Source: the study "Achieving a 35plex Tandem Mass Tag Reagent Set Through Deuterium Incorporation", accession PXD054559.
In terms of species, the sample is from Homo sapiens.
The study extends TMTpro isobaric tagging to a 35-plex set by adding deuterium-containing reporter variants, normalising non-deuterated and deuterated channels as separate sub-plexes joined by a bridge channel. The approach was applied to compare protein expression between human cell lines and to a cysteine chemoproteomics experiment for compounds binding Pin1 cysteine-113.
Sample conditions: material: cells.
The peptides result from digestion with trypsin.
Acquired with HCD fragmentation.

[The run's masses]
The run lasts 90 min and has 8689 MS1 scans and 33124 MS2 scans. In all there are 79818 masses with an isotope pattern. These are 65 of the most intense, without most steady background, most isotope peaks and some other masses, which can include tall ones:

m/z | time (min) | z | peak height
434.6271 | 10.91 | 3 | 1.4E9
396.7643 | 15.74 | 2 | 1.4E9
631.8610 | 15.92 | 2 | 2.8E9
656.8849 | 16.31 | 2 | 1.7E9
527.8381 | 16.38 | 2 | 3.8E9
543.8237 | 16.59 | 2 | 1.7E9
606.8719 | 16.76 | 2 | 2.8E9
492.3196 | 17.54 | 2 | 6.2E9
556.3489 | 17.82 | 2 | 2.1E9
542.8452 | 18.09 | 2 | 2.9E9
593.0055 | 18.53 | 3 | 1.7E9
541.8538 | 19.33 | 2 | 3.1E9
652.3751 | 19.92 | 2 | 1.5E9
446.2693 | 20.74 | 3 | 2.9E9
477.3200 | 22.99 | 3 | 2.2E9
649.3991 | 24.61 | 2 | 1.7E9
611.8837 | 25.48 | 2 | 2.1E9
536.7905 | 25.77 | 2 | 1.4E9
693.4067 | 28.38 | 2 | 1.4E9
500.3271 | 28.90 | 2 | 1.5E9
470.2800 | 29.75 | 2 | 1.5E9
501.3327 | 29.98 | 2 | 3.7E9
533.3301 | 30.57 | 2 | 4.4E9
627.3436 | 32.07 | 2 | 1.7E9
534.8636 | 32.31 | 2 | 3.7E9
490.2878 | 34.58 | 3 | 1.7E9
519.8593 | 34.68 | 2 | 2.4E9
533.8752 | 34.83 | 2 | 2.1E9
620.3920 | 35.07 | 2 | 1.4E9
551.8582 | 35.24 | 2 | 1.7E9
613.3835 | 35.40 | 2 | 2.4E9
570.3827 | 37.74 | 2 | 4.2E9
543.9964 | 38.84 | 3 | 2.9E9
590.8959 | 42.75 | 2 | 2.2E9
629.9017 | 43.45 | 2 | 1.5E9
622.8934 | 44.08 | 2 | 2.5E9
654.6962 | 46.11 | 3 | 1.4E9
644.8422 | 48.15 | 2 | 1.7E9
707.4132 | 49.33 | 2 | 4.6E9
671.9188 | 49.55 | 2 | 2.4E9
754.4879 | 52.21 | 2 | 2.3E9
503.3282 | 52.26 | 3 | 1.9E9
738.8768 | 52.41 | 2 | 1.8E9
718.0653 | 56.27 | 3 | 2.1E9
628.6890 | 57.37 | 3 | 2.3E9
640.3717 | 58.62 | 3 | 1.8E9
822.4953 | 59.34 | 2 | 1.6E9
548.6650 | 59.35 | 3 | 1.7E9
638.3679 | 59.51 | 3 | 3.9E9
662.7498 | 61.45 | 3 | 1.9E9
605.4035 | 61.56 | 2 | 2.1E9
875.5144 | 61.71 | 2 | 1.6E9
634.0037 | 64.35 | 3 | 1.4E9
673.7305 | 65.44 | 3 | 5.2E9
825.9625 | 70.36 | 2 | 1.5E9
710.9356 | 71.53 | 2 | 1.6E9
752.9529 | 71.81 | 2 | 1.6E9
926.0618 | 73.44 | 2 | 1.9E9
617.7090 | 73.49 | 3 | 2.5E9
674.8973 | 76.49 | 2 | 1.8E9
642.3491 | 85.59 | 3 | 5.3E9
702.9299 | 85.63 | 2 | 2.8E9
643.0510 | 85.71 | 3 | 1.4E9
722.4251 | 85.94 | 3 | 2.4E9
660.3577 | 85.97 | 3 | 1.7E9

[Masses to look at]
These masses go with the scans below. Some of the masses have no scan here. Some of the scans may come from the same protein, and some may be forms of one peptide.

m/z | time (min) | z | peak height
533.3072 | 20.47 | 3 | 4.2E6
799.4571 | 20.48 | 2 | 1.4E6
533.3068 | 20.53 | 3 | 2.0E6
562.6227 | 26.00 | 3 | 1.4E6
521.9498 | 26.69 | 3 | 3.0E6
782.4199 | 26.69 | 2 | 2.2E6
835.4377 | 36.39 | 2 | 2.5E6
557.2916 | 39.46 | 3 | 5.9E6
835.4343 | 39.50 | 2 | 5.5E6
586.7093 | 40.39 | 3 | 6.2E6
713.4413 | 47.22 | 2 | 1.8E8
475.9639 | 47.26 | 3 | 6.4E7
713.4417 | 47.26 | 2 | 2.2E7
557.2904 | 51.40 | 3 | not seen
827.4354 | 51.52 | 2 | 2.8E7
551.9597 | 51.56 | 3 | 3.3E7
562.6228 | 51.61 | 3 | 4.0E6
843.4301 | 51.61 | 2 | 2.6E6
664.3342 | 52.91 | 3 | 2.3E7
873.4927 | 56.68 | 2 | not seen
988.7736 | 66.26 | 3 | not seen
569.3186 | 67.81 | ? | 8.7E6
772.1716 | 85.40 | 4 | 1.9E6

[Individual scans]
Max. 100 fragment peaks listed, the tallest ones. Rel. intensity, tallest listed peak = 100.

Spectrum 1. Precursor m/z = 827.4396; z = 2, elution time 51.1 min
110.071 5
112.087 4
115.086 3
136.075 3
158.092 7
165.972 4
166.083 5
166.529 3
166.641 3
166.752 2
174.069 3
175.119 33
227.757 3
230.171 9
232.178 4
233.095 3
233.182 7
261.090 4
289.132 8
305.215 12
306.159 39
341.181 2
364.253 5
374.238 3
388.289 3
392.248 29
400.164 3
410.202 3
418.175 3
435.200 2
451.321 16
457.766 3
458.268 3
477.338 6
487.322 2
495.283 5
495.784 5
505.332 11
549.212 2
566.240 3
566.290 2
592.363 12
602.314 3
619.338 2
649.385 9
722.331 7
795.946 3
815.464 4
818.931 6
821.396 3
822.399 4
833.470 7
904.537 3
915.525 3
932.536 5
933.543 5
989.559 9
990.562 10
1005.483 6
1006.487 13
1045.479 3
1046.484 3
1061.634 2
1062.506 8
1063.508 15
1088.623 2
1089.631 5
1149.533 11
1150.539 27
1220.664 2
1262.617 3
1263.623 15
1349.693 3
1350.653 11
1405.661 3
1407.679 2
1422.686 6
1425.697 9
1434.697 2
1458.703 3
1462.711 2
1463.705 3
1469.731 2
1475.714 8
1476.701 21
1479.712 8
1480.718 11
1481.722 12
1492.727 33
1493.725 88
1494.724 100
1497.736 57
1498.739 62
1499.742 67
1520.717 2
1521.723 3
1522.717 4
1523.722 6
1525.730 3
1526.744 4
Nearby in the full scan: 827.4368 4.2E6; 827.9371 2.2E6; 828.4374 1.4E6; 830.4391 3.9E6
Top hit: [TMTpro]-SISGPSVGVMEMR (confidence 99%)
Source protein: Nucleoporin NUP35 (NUP35, Q8NFH5)
Explained peaks: 175.119: y1, 306.159: y2, 435.200: y3, 566.240: y4, 722.331: y6, 821.396: y7, 1005.483: y9, 1062.506: y10, 1149.533: y11, 1262.617: y12, 392.248: b1, 505.332: b2, 592.363: b3, 649.385: b4, 833.470: b6, 932.536: b7, 989.559: b8, 1088.623: b9, 158.092: y1-NH3, 289.132: y2-NH3, 418.175: y3-NH3, 549.212: y4-NH3, 1045.479: y10-NH3, 487.322: b2-H2O, 815.464: b6-H2O, 364.253: a1, 477.338: a2, 904.537: a7, 818.931: precursor-NH3++, 341.181: int(GPSV), 112.087: imm R-NH3, 305.215: intact tag, 933.543: b7 isotope, 990.562: b8 isotope, 1046.484: y10-NH3 isotope

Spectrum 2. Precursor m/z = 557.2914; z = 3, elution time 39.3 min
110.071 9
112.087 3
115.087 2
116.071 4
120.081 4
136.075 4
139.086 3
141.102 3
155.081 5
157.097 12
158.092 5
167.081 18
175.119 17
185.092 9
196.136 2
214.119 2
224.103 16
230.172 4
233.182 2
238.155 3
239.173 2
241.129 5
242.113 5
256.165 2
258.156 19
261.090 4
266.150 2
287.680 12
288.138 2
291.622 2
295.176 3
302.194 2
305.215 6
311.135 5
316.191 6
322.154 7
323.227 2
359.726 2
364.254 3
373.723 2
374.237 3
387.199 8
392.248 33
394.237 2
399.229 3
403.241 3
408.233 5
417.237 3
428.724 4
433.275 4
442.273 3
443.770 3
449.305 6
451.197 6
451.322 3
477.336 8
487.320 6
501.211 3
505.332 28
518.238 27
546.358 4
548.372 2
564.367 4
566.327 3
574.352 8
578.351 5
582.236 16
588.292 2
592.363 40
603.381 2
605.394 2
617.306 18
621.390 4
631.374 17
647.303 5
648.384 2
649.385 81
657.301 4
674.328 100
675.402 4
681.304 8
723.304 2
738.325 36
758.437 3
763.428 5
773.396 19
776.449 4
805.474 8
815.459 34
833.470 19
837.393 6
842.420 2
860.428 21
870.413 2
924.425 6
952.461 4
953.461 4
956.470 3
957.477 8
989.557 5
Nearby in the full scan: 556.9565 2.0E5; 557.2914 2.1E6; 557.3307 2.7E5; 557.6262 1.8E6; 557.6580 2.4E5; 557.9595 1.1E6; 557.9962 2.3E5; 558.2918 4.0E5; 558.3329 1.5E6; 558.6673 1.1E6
Compared with scan 1, the neutral mass is about 15.99 Da heavier. Recurring here: scan 1's b1, b2, b3, b4, b6, b8 and y1. Moved by the same mass: that scan's y2 to 322.154, y3 to 451.197, y4 to 582.236, y6 to 738.325, y7 to 837.393.
Top hit: [TMTpro]-SISGPSVGVMEM[Oxidation]R (confidence 99%)
Source protein: Nucleoporin NUP35 (NUP35, Q8NFH5)
Explained peaks: 175.119: y1, 322.154: y2, 451.197: y3, 582.236: y4, 291.622: y4++, 681.304: y5, 738.325: y6, 837.393: y7, 924.425: y8, 392.248: b1, 505.332: b2, 592.363: b3, 649.385: b4, 833.470: b6, 989.557: b8, 158.092: y1-NH3, 258.156: y2-CH4SO, 387.199: y3-CH4SO, 518.238: y4-CH4SO, 617.306: y5-CH4SO, 674.328: y6-CH4SO, 773.396: y7-CH4SO, 860.428: y8-CH4SO, 957.477: y9-CH4SO, 487.320: b2-H2O, 574.352: b3-H2O, 631.374: b4-H2O, 815.459: b6-H2O, 364.254: a1, 477.336: a2, 564.367: a3, 621.390: a4, 805.474: a6, 155.081: int(GP), 157.097: int(VG), 167.081: int(PS-H2O), 185.092: int(PS), 224.103: int(SGP-H2O), 242.113: int(SGP), 256.165: int(VGV), 261.090: int(ME), 288.138: int(GVM), 112.087: imm R-NH3, 305.215: intact tag

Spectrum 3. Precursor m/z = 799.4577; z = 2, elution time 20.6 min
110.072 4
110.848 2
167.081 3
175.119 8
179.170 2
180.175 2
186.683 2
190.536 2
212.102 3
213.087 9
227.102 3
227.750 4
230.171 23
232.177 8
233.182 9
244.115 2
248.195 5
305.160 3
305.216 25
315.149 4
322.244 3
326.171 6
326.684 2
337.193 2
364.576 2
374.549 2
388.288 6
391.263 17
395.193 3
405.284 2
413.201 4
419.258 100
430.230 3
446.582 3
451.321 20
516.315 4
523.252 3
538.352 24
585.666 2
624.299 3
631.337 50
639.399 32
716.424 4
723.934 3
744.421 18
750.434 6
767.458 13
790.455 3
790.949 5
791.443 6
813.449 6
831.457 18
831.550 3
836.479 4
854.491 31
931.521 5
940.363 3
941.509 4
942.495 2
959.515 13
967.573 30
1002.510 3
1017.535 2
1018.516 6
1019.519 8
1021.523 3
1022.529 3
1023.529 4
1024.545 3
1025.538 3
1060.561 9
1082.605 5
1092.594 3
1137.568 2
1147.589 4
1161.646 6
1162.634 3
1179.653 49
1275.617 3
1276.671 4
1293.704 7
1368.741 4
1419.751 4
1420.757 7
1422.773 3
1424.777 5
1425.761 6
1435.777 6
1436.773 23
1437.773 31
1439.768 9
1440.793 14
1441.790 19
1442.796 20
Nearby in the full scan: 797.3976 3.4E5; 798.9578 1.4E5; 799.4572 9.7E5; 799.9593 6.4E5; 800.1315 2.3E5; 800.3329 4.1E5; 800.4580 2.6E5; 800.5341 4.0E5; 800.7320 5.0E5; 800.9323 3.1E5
Top hit: [TMTpro]-NPDLSQTSK[TMTpro] (confidence 99%)
Source protein: Zinc finger protein 592 (ZNF592, Q92610)
Explained peaks: 451.321: y1, 538.352: y2, 639.399: y3, 767.458: y4, 854.491: y5, 967.573: y6, 1082.605: y7, 1179.653: y8, 419.258: b1, 516.315: b2, 631.337: b3, 744.421: b4, 831.457: b5, 959.515: b6, 1060.561: b7, 1147.589: b8, 750.434: y4-NH3, 836.479: y5-H2O, 1161.646: y8-H2O, 1162.634: y8-NH3, 813.449: b5-H2O, 941.509: b6-H2O, 942.495: b6-NH3, 391.263: a1, 716.424: a4, 931.521: a6, 790.455: precursor-H2O++, 790.949: precursor-NH3++, 213.087: int(PD), 326.171: int(PDL), 413.201: int(PDLS), 430.230: int(LSQT), 305.216: intact tag

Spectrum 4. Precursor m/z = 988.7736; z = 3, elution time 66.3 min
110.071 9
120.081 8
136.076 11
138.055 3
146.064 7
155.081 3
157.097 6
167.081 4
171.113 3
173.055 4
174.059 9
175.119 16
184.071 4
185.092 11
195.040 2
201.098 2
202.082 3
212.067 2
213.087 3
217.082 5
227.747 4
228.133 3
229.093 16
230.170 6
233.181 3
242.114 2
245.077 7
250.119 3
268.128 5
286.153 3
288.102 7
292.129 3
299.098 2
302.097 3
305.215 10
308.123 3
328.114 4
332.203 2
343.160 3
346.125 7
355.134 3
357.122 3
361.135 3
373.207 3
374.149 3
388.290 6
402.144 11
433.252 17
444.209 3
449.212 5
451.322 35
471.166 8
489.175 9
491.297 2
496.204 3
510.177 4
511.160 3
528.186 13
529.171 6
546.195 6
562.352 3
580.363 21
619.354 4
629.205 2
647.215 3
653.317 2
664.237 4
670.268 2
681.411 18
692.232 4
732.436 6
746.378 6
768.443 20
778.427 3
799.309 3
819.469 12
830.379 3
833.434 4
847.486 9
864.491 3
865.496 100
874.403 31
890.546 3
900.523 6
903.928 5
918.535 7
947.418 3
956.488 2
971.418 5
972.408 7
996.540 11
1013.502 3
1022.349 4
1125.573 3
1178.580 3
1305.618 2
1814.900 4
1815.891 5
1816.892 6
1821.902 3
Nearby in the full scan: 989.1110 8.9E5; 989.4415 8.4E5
Top hit: [Acetyl]-MNNSGYSDAGLGLGDETDEMPSTEK[TMTpro] (confidence 99%)
Source protein: Filamin-C (FLNC, Q14315)
Explained peaks: 451.322: y1, 580.363: y2, 681.411: y3, 768.443: y4, 865.496: y5, 433.252: y5++, 996.540: y6, 1125.573: y7, 174.059: b1, 288.102: b2, 402.144: b3, 489.175: b4, 546.195: b5, 562.352: y2-H2O, 332.203: y3-H2O++, 847.486: y5-H2O, 471.166: b4-H2O, 528.186: b5-H2O, 529.171: b5-NH3, 692.232: b6-NH3, 1022.349: b10-NH3, 146.064: a1, 374.149: a3, 157.097: int(PS-CO), 167.081: int(PS-H2O), 171.113: int(GL), 173.055: int(GD), 184.071: int(NS-H2O), 185.092: int(PS), 201.098: int(NN-CO), 202.082: int(NS), 217.082: int(TD), 228.133: int(GLG), 229.093: int(NN), 245.077: int(DE), 302.097: int(GDE), 308.123: int(SGY), 328.114: int(DET-H2O), 343.160: int(GLGD), 346.125: int(DET), 136.076: imm Y, 305.215: intact tag

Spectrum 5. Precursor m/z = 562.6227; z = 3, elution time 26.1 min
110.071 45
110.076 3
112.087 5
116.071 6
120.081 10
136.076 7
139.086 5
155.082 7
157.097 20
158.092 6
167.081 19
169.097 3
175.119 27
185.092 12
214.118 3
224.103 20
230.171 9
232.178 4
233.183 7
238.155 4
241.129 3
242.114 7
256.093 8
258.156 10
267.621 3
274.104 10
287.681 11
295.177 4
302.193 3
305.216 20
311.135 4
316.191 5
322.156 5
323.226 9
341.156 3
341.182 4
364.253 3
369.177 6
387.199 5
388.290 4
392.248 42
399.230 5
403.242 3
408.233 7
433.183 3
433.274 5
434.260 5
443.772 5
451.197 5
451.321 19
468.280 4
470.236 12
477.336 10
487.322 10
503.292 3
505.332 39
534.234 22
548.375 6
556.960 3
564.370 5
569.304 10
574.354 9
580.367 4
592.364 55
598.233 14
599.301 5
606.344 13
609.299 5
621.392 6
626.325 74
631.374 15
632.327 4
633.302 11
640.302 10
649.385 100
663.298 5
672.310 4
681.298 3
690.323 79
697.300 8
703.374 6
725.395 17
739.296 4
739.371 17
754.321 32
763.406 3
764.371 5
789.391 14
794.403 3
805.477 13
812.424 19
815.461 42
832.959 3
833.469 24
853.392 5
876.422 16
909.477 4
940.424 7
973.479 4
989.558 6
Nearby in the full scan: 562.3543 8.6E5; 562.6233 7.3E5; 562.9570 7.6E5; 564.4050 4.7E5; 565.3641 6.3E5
Relative to scan 2, this peptide measures about 15.99 Da heavier. The peaks in common include scan 2's b2, b3, b4, b6, b8, y1, y2 and y3. Moved by the same mass: scan 2's y4 to 598.233, y5 to 697.300, y6 to 754.321, y7 to 853.392, y8 to 940.424.
Top hit: [TMTpro]-SISGPSVGVM[Oxidation]EM[Oxidation]R (confidence 99%)
Source protein: Nucleoporin NUP35 (NUP35, Q8NFH5)
Explained peaks: 175.119: y1, 322.156: y2, 451.197: y3, 598.233: y4, 697.300: y5, 754.321: y6, 853.392: y7, 940.424: y8, 392.248: b1, 505.332: b2, 592.364: b3, 649.385: b4, 833.469: b6, 989.558: b8, 158.092: y1-NH3, 258.156: y2-CH4SO, 387.199: y3-CH4SO, 433.183: y3-H2O, 534.234: y4-CH4SO, 633.302: y5-CH4SO, 690.323: y6-CH4SO, 789.391: y7-CH4SO, 876.422: y8-CH4SO, 973.479: y9-CH4SO, 487.322: b2-H2O, 574.354: b3-H2O, 631.374: b4-H2O, 815.461: b6-H2O, 364.253: a1, 477.336: a2, 564.370: a3, 621.392: a4, 805.477: a6, 224.103: int(SGP-H2O), 242.114: int(SGP), 341.182: int(GPSV), 112.087: imm R-NH3, 305.216: intact tag

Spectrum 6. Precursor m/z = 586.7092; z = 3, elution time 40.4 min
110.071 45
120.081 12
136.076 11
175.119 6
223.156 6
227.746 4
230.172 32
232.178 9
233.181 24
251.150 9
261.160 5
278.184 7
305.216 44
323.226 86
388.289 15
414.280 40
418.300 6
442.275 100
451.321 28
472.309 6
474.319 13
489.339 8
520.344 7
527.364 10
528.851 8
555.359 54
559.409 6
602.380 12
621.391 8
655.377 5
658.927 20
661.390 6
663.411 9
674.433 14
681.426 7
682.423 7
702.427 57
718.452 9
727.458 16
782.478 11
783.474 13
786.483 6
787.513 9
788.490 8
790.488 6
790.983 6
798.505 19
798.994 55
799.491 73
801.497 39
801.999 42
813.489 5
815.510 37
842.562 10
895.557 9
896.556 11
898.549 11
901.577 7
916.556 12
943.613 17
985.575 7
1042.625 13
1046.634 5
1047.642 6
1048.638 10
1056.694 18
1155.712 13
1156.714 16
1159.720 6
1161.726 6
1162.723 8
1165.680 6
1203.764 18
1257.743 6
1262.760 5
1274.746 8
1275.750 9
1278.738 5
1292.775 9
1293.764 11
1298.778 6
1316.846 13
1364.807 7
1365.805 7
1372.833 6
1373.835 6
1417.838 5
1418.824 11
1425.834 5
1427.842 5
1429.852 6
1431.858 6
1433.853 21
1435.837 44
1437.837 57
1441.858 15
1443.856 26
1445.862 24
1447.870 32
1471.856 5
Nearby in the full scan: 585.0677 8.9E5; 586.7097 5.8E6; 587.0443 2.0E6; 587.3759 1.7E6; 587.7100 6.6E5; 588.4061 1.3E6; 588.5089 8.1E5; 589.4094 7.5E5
Top hit: not identified

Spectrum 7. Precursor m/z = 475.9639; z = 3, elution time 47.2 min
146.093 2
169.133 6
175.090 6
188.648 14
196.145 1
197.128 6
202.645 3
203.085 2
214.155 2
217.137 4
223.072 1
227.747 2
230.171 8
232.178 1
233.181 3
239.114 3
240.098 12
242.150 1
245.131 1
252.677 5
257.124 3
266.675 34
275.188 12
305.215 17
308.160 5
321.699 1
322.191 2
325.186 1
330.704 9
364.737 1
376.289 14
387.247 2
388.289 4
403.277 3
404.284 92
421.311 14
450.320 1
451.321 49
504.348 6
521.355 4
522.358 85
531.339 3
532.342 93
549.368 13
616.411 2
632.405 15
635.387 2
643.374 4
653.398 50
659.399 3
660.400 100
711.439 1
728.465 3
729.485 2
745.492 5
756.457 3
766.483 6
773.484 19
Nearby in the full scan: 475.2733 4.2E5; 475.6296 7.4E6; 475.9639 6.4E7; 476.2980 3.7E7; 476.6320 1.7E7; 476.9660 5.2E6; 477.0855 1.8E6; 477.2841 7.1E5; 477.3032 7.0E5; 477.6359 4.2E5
Top hit: [TMTpro]-VQQLMAK[TMTpro] (confidence 99%)
Source protein: Eukaryotic translation initiation factor 4 gamma 1 (EIF4G1, Q04637)
Explained peaks: 451.321: y1, 522.358: y2, 653.398: y3, 766.483: y4, 404.284: b1, 532.342: b2, 660.400: b3, 773.484: b4, 635.387: y3-H2O, 643.374: b3-NH3, 756.457: b4-NH3, 376.289: a1, 504.348: a2, 632.405: a3, 745.492: a4, 175.090: int(MA-CO), 203.085: int(MA), 214.155: int(QL-CO), 217.137: int(LM-CO), 242.150: int(QL), 245.131: int(LM), 257.124: int(QQ), 305.215: intact tag

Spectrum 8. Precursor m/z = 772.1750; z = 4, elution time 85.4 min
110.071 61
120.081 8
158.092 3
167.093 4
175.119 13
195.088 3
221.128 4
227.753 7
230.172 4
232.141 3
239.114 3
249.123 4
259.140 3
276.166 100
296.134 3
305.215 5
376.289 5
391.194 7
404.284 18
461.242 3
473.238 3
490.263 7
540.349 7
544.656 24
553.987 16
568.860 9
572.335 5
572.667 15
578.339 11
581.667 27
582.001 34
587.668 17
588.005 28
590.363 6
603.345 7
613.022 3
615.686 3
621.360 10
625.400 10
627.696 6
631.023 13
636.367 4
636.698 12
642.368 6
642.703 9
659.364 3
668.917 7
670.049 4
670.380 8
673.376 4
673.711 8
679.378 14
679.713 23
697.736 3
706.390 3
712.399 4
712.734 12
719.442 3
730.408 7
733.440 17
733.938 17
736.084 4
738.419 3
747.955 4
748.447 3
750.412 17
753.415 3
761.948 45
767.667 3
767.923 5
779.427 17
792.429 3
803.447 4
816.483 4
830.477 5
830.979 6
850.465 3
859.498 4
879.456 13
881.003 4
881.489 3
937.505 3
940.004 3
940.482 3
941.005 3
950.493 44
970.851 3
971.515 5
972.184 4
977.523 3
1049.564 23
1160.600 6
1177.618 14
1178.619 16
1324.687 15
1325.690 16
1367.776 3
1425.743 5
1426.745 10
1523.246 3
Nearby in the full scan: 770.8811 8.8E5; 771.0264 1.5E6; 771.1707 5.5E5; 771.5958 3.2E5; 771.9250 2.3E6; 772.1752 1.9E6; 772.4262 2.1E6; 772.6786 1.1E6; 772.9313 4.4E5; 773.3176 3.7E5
Top hit: [TMTpro]-VWGK[TMTpro]GLSEGHTFQVAEFIVDTR isolated at M+1 (confidence 99%)
Source protein: Filamin-C (FLNC, Q14315)
Explained peaks: 175.119: y1, 276.166: y2, 391.194: y3, 490.263: y4, 603.345: y5, 750.412: y6, 879.456: y7, 950.493: y8, 1049.564: y9, 1177.618: y10, 1324.687: y11, 1425.743: y12, 404.284: b1, 590.363: b2, 540.349: b4++, 568.860: b5++, 625.400: b6++, 668.917: b7++, 733.440: b8++, 761.948: b9++, 830.477: b10++, 553.987: b10+++, 881.003: b11++, 587.668: b11+++, 636.698: b12+++, 679.378: b13+++, 712.399: b14+++, 736.084: b15+++, 970.851: b21+++, 158.092: y1-NH3, 259.140: y2-NH3, 473.238: y4-NH3, 1160.600: y10-NH3, 376.289: a1, 767.667: precursor-NH3++++, 167.093: int(GH-CO), 195.088: int(GH), 221.128: int(TF-CO), 239.114: int(HT), 249.123: int(TF), 296.134: int(GHT), 461.242: int(AEFI), 110.071: imm H, 120.081: imm F, 305.215: intact tag, 588.005: b11+++ isotope, 679.713: b13+++ isotope, 712.734: b14+++ isotope, 733.938: b8++ isotope, 767.923: precursor-NH3++++ isotope, 830.979: b10++ isotope, 1178.619: y10 isotope, 1325.690: y11 isotope, 1426.745: y12 isotope

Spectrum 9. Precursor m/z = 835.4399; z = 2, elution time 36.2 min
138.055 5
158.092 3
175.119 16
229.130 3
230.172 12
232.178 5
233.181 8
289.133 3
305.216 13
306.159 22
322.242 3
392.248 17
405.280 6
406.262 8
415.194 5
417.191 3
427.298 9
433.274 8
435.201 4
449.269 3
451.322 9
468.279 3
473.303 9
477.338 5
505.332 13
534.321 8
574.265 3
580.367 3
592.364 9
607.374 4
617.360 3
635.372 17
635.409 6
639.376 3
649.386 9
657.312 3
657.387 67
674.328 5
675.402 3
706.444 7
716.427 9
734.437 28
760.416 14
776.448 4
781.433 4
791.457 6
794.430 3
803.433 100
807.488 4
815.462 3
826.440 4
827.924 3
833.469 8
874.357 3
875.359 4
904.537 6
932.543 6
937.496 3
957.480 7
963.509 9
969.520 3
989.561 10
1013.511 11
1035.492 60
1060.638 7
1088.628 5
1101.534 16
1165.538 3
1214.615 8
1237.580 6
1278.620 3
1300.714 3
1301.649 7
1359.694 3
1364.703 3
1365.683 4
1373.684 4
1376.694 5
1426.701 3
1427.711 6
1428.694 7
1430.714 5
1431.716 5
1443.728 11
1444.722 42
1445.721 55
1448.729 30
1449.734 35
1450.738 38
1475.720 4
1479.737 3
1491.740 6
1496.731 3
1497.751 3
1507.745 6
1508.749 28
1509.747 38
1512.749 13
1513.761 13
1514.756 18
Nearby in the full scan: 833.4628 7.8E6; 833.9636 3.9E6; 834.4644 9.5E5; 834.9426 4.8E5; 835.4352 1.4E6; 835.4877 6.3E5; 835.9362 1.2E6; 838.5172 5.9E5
The same neutral mass as scan 2, at another charge, but 3 min earlier. A modification may sit on another residue here, which would move the fragments between the two sites. Shared peaks include that scan's b1, b2, b3, b4, b6, b8 and y1.
Top hit: [TMTpro]-SISGPSVGVM[Oxidation]EMR (confidence 90%)
Source protein: Nucleoporin NUP35 (NUP35, Q8NFH5)
Explained peaks: 175.119: y1, 306.159: y2, 435.201: y3, 1165.538: y11, 1278.620: y12, 392.248: b1, 505.332: b2, 592.364: b3, 649.386: b4, 833.469: b6, 932.543: b7, 989.561: b8, 1088.628: b9, 1364.703: b11, 158.092: y1-NH3, 289.133: y2-NH3, 417.191: y3-H2O, 674.328: y6-CH4SO, 957.480: y9-CH4SO, 1101.534: y11-CH4SO, 574.265: y11-H2O++, 1214.615: y12-CH4SO, 815.462: b6-H2O, 1300.714: b11-CH4SO, 477.338: a2, 1060.638: a9, 803.433: precursor-CH4SO++, 305.216: intact tag

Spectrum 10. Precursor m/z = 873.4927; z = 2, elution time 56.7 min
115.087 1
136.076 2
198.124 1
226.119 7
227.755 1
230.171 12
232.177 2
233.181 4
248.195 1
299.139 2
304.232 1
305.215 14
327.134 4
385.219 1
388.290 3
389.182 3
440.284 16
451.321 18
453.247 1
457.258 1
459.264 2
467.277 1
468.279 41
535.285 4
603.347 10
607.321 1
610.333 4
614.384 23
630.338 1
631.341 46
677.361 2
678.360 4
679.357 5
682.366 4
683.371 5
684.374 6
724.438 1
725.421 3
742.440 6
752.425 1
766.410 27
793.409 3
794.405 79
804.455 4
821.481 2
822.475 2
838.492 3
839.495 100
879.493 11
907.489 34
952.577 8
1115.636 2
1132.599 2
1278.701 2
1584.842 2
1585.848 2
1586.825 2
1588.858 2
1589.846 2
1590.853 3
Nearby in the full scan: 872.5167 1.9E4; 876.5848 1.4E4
Top hit: [TMTpro]-YYYIPQYK[TMTpro] (confidence 99%)
Source protein: NADH dehydrogenase [ubiquinone] 1 alpha subcomplex assembly factor 2 (NDUFAF2, Q8N183)
Explained peaks: 451.321: y1, 614.384: y2, 742.440: y3, 839.495: y4, 952.577: y5, 1115.636: y6, 1278.701: y7, 468.279: b1, 631.341: b2, 794.405: b3, 907.489: b4, 1132.599: b6, 725.421: y3-NH3, 821.481: y4-H2O, 822.475: y4-NH3, 440.284: a1, 603.347: a2, 766.410: a3, 879.493: a4, 198.124: int(PQ-CO), 226.119: int(PQ), 299.139: int(YY-CO), 327.134: int(YY), 389.182: int(PQY), 136.076: imm Y, 305.215: intact tag

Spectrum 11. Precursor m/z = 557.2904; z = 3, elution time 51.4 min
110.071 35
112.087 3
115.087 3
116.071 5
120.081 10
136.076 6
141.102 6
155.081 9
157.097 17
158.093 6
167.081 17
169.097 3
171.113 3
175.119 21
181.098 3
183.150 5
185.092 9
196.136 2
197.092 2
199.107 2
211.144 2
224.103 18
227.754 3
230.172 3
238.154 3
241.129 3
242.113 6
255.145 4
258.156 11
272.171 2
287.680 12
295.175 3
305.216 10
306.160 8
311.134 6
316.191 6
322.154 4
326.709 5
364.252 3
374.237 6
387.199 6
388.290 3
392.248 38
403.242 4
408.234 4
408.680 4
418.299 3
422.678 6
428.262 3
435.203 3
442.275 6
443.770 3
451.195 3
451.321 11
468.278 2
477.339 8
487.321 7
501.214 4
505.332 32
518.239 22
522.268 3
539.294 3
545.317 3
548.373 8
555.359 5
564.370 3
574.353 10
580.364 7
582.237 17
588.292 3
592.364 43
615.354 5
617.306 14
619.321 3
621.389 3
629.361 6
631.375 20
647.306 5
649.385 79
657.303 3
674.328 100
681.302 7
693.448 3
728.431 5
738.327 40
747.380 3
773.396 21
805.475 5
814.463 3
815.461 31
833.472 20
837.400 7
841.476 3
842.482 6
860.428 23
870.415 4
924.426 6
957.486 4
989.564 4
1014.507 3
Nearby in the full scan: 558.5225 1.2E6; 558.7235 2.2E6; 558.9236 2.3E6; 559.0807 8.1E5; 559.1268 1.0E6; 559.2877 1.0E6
Same precursor as scan 2, but 12 min later. A modification may sit on another residue here, which would move the fragments between the two sites. The peaks in common include that scan's b6, b8, y1, y4, y5, y6, y7 and y8.
Top hit: [TMTpro]-SISGPSVGVM[Oxidation]EMR (confidence 65%); or [TMTpro]-SISGPSVGVMEM[Oxidation]R (confidence 30%)
The peaks do not settle the modification site.
Source protein: Nucleoporin NUP35 (NUP35, Q8NFH5)
Explained peaks for the first candidate: 175.119: y1, 306.160: y2, 435.203: y3, 582.237: y4, 681.302: y5, 738.327: y6, 837.400: y7, 924.426: y8, 392.248: b1, 505.332: b2, 592.364: b3, 649.385: b4, 833.472: b6, 989.564: b8, 158.093: y1-NH3, 518.239: y4-CH4SO, 617.306: y5-CH4SO, 674.328: y6-CH4SO, 773.396: y7-CH4SO, 860.428: y8-CH4SO, 957.486: y9-CH4SO, 1014.507: y10-CH4SO, 487.321: b2-H2O, 574.353: b3-H2O, 631.375: b4-H2O, 728.431: b5-H2O, 815.461: b6-H2O, 364.252: a1, 477.339: a2, 564.370: a3, 621.389: a4, 805.475: a6, 155.081: int(GP), 157.097: int(VG), 167.081: int(PS-H2O), 185.092: int(PS), 224.103: int(SGP-H2O), 242.113: int(SGP), 112.087: imm R-NH3, 305.216: intact tag

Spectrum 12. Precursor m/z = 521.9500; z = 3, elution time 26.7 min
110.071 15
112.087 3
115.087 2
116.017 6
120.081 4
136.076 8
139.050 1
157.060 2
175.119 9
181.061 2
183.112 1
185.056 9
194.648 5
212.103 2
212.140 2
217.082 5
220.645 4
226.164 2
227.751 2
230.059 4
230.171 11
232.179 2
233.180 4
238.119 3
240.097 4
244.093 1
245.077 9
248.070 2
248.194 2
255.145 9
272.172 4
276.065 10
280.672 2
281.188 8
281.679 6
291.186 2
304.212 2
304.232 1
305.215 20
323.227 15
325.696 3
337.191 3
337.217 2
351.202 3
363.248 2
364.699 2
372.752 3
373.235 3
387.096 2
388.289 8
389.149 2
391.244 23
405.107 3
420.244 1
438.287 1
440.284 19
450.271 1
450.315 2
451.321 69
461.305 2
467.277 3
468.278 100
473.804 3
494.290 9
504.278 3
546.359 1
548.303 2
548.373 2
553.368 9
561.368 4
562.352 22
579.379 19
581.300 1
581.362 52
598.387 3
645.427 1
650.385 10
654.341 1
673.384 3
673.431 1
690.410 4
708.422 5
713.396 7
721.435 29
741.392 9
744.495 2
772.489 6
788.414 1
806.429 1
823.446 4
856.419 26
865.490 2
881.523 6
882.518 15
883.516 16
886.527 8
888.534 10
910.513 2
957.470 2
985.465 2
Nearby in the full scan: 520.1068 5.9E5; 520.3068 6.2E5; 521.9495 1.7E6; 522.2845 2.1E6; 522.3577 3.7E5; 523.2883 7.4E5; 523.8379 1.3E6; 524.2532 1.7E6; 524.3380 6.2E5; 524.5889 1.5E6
Top hit: [TMTpro]-YLC[Carbamidomethyl]DEQK[TMTpro] (confidence 99%)
Source protein: Eukaryotic translation initiation factor 4 gamma 1 (EIF4G1, Q04637)
Explained peaks: 451.321: y1, 226.164: y1++, 579.379: y2, 708.422: y3, 823.446: y4, 468.278: b1, 581.362: b2, 741.392: b3, 856.419: b4, 985.465: b5, 561.368: y2-H2O, 562.352: y2-NH3, 281.679: y2-NH3++, 690.410: y3-H2O, 806.429: y4-NH3, 440.284: a1, 553.368: a2, 713.396: a3, 957.470: a5, 217.082: int(DE-CO), 245.077: int(DE), 248.070: int(C[Carbamidomethyl]D-CO), 276.065: int(C[Carbamidomethyl]D), 387.096: int(C[Carbamidomethyl]DE-H2O), 389.149: int(LC[Carbamidomethyl]D), 405.107: int(C[Carbamidomethyl]DE), 136.076: imm Y, 305.215: intact tag

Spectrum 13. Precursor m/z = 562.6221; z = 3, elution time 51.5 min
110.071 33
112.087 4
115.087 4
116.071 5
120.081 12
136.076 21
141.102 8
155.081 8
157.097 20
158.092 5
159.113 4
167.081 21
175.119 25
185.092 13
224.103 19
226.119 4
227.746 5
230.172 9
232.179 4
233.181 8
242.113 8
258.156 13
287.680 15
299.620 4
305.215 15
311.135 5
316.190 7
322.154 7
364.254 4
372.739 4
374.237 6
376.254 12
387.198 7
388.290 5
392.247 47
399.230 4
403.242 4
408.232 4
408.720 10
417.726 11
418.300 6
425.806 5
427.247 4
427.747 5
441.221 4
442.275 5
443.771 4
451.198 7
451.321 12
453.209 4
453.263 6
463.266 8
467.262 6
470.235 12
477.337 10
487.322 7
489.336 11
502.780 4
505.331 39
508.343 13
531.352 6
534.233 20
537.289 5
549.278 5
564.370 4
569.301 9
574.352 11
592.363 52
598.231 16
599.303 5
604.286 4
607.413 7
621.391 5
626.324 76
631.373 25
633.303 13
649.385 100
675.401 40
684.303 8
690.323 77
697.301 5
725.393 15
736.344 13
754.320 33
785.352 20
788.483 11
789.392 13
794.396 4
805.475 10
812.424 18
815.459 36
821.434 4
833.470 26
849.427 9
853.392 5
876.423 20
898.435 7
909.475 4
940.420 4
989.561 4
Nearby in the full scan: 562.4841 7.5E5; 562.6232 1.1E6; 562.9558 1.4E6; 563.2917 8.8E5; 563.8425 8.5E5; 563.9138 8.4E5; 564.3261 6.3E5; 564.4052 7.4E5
Same precursor as scan 5, but 25 min later. The peaks in common include scan 5's y1, y2, y3, y4, y5, y6, y7 and y8.
Top hit: [TMTpro]-SISGPSVGVM[Oxidation]EM[Oxidation]R (confidence 99%)
Source protein: Nucleoporin NUP35 (NUP35, Q8NFH5)
Explained peaks: 175.119: y1, 322.154: y2, 451.198: y3, 598.231: y4, 299.620: y4++, 697.301: y5, 754.320: y6, 853.392: y7, 940.420: y8, 392.247: b1, 505.331: b2, 592.363: b3, 649.385: b4, 833.470: b6, 989.561: b8, 158.092: y1-NH3, 258.156: y2-CH4SO, 387.198: y3-CH4SO, 534.233: y4-CH4SO, 633.303: y5-CH4SO, 690.323: y6-CH4SO, 789.392: y7-CH4SO, 876.423: y8-CH4SO, 487.322: b2-H2O, 574.352: b3-H2O, 631.373: b4-H2O, 815.459: b6-H2O, 364.254: a1, 477.337: a2, 564.370: a3, 621.391: a4, 805.475: a6, 224.103: int(SGP-H2O), 242.113: int(SGP), 112.087: imm R-NH3, 305.215: intact tag

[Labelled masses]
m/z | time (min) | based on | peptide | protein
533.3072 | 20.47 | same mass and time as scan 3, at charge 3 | [TMTpro]-NPDLSQTSK[TMTpro] | ZNF592
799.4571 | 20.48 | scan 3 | [TMTpro]-NPDLSQTSK[TMTpro] | ZNF592
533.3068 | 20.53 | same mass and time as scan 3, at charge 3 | [TMTpro]-NPDLSQTSK[TMTpro] | ZNF592
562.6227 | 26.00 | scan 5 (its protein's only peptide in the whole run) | [TMTpro]-SISGPSVGVM[Oxidation]EM[Oxidation]R | NUP35 (rests on one peptide)
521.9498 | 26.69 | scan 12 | [TMTpro]-YLC[Carbamidomethyl]DEQK[TMTpro] | EIF4G1
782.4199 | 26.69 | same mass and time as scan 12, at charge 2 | [TMTpro]-YLC[Carbamidomethyl]DEQK[TMTpro] | EIF4G1
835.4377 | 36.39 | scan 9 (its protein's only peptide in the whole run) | [TMTpro]-SISGPSVGVM[Oxidation]EMR | NUP35 (rests on one peptide)
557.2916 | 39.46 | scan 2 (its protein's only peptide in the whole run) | [TMTpro]-SISGPSVGVMEM[Oxidation]R | NUP35 (rests on one peptide)
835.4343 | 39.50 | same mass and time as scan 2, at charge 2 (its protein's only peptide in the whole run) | [TMTpro]-SISGPSVGVMEM[Oxidation]R | NUP35 (rests on one peptide)
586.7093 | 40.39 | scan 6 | not assigned | -
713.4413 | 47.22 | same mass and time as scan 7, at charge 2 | [TMTpro]-VQQLMAK[TMTpro] | EIF4G1
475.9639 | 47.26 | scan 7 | [TMTpro]-VQQLMAK[TMTpro] | EIF4G1
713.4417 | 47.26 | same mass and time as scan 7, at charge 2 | [TMTpro]-VQQLMAK[TMTpro] | EIF4G1
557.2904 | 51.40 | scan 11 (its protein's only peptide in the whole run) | [TMTpro]-SISGPSVGVM[Oxidation]EMR (site uncertain) | NUP35 (rests on one peptide)
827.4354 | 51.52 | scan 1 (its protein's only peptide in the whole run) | [TMTpro]-SISGPSVGVMEMR | NUP35 (rests on one peptide)
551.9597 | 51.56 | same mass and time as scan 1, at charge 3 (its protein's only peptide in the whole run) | [TMTpro]-SISGPSVGVMEMR | NUP35 (rests on one peptide)
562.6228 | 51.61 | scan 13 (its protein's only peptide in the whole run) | [TMTpro]-SISGPSVGVM[Oxidation]EM[Oxidation]R | NUP35 (rests on one peptide)
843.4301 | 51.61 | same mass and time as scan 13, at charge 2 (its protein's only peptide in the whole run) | [TMTpro]-SISGPSVGVM[Oxidation]EM[Oxidation]R | NUP35 (rests on one peptide)
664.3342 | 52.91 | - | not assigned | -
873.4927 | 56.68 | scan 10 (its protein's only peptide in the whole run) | [TMTpro]-YYYIPQYK[TMTpro] | NDUFAF2 (rests on one peptide)
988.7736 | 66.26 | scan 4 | [Acetyl]-MNNSGYSDAGLGLGDETDEMPSTEK[TMTpro] | FLNC
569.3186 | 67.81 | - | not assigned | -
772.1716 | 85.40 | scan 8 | [TMTpro]-VWGK[TMTpro]GLSEGHTFQVAEFIVDTR isolated at M+1 | FLNC

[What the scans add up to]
- Scans 4 and 8: 2 peptides of Filamin-C (FLNC, Q14315). These scans cover residues 2-26 and 2046-2067 of its 2725 residues.
- Scans 7 and 12: 2 peptides of Eukaryotic translation initiation factor 4 gamma 1 (EIF4G1, Q04637). These scans cover residues 1020-1026 and 1514-1520 of its 1599 residues.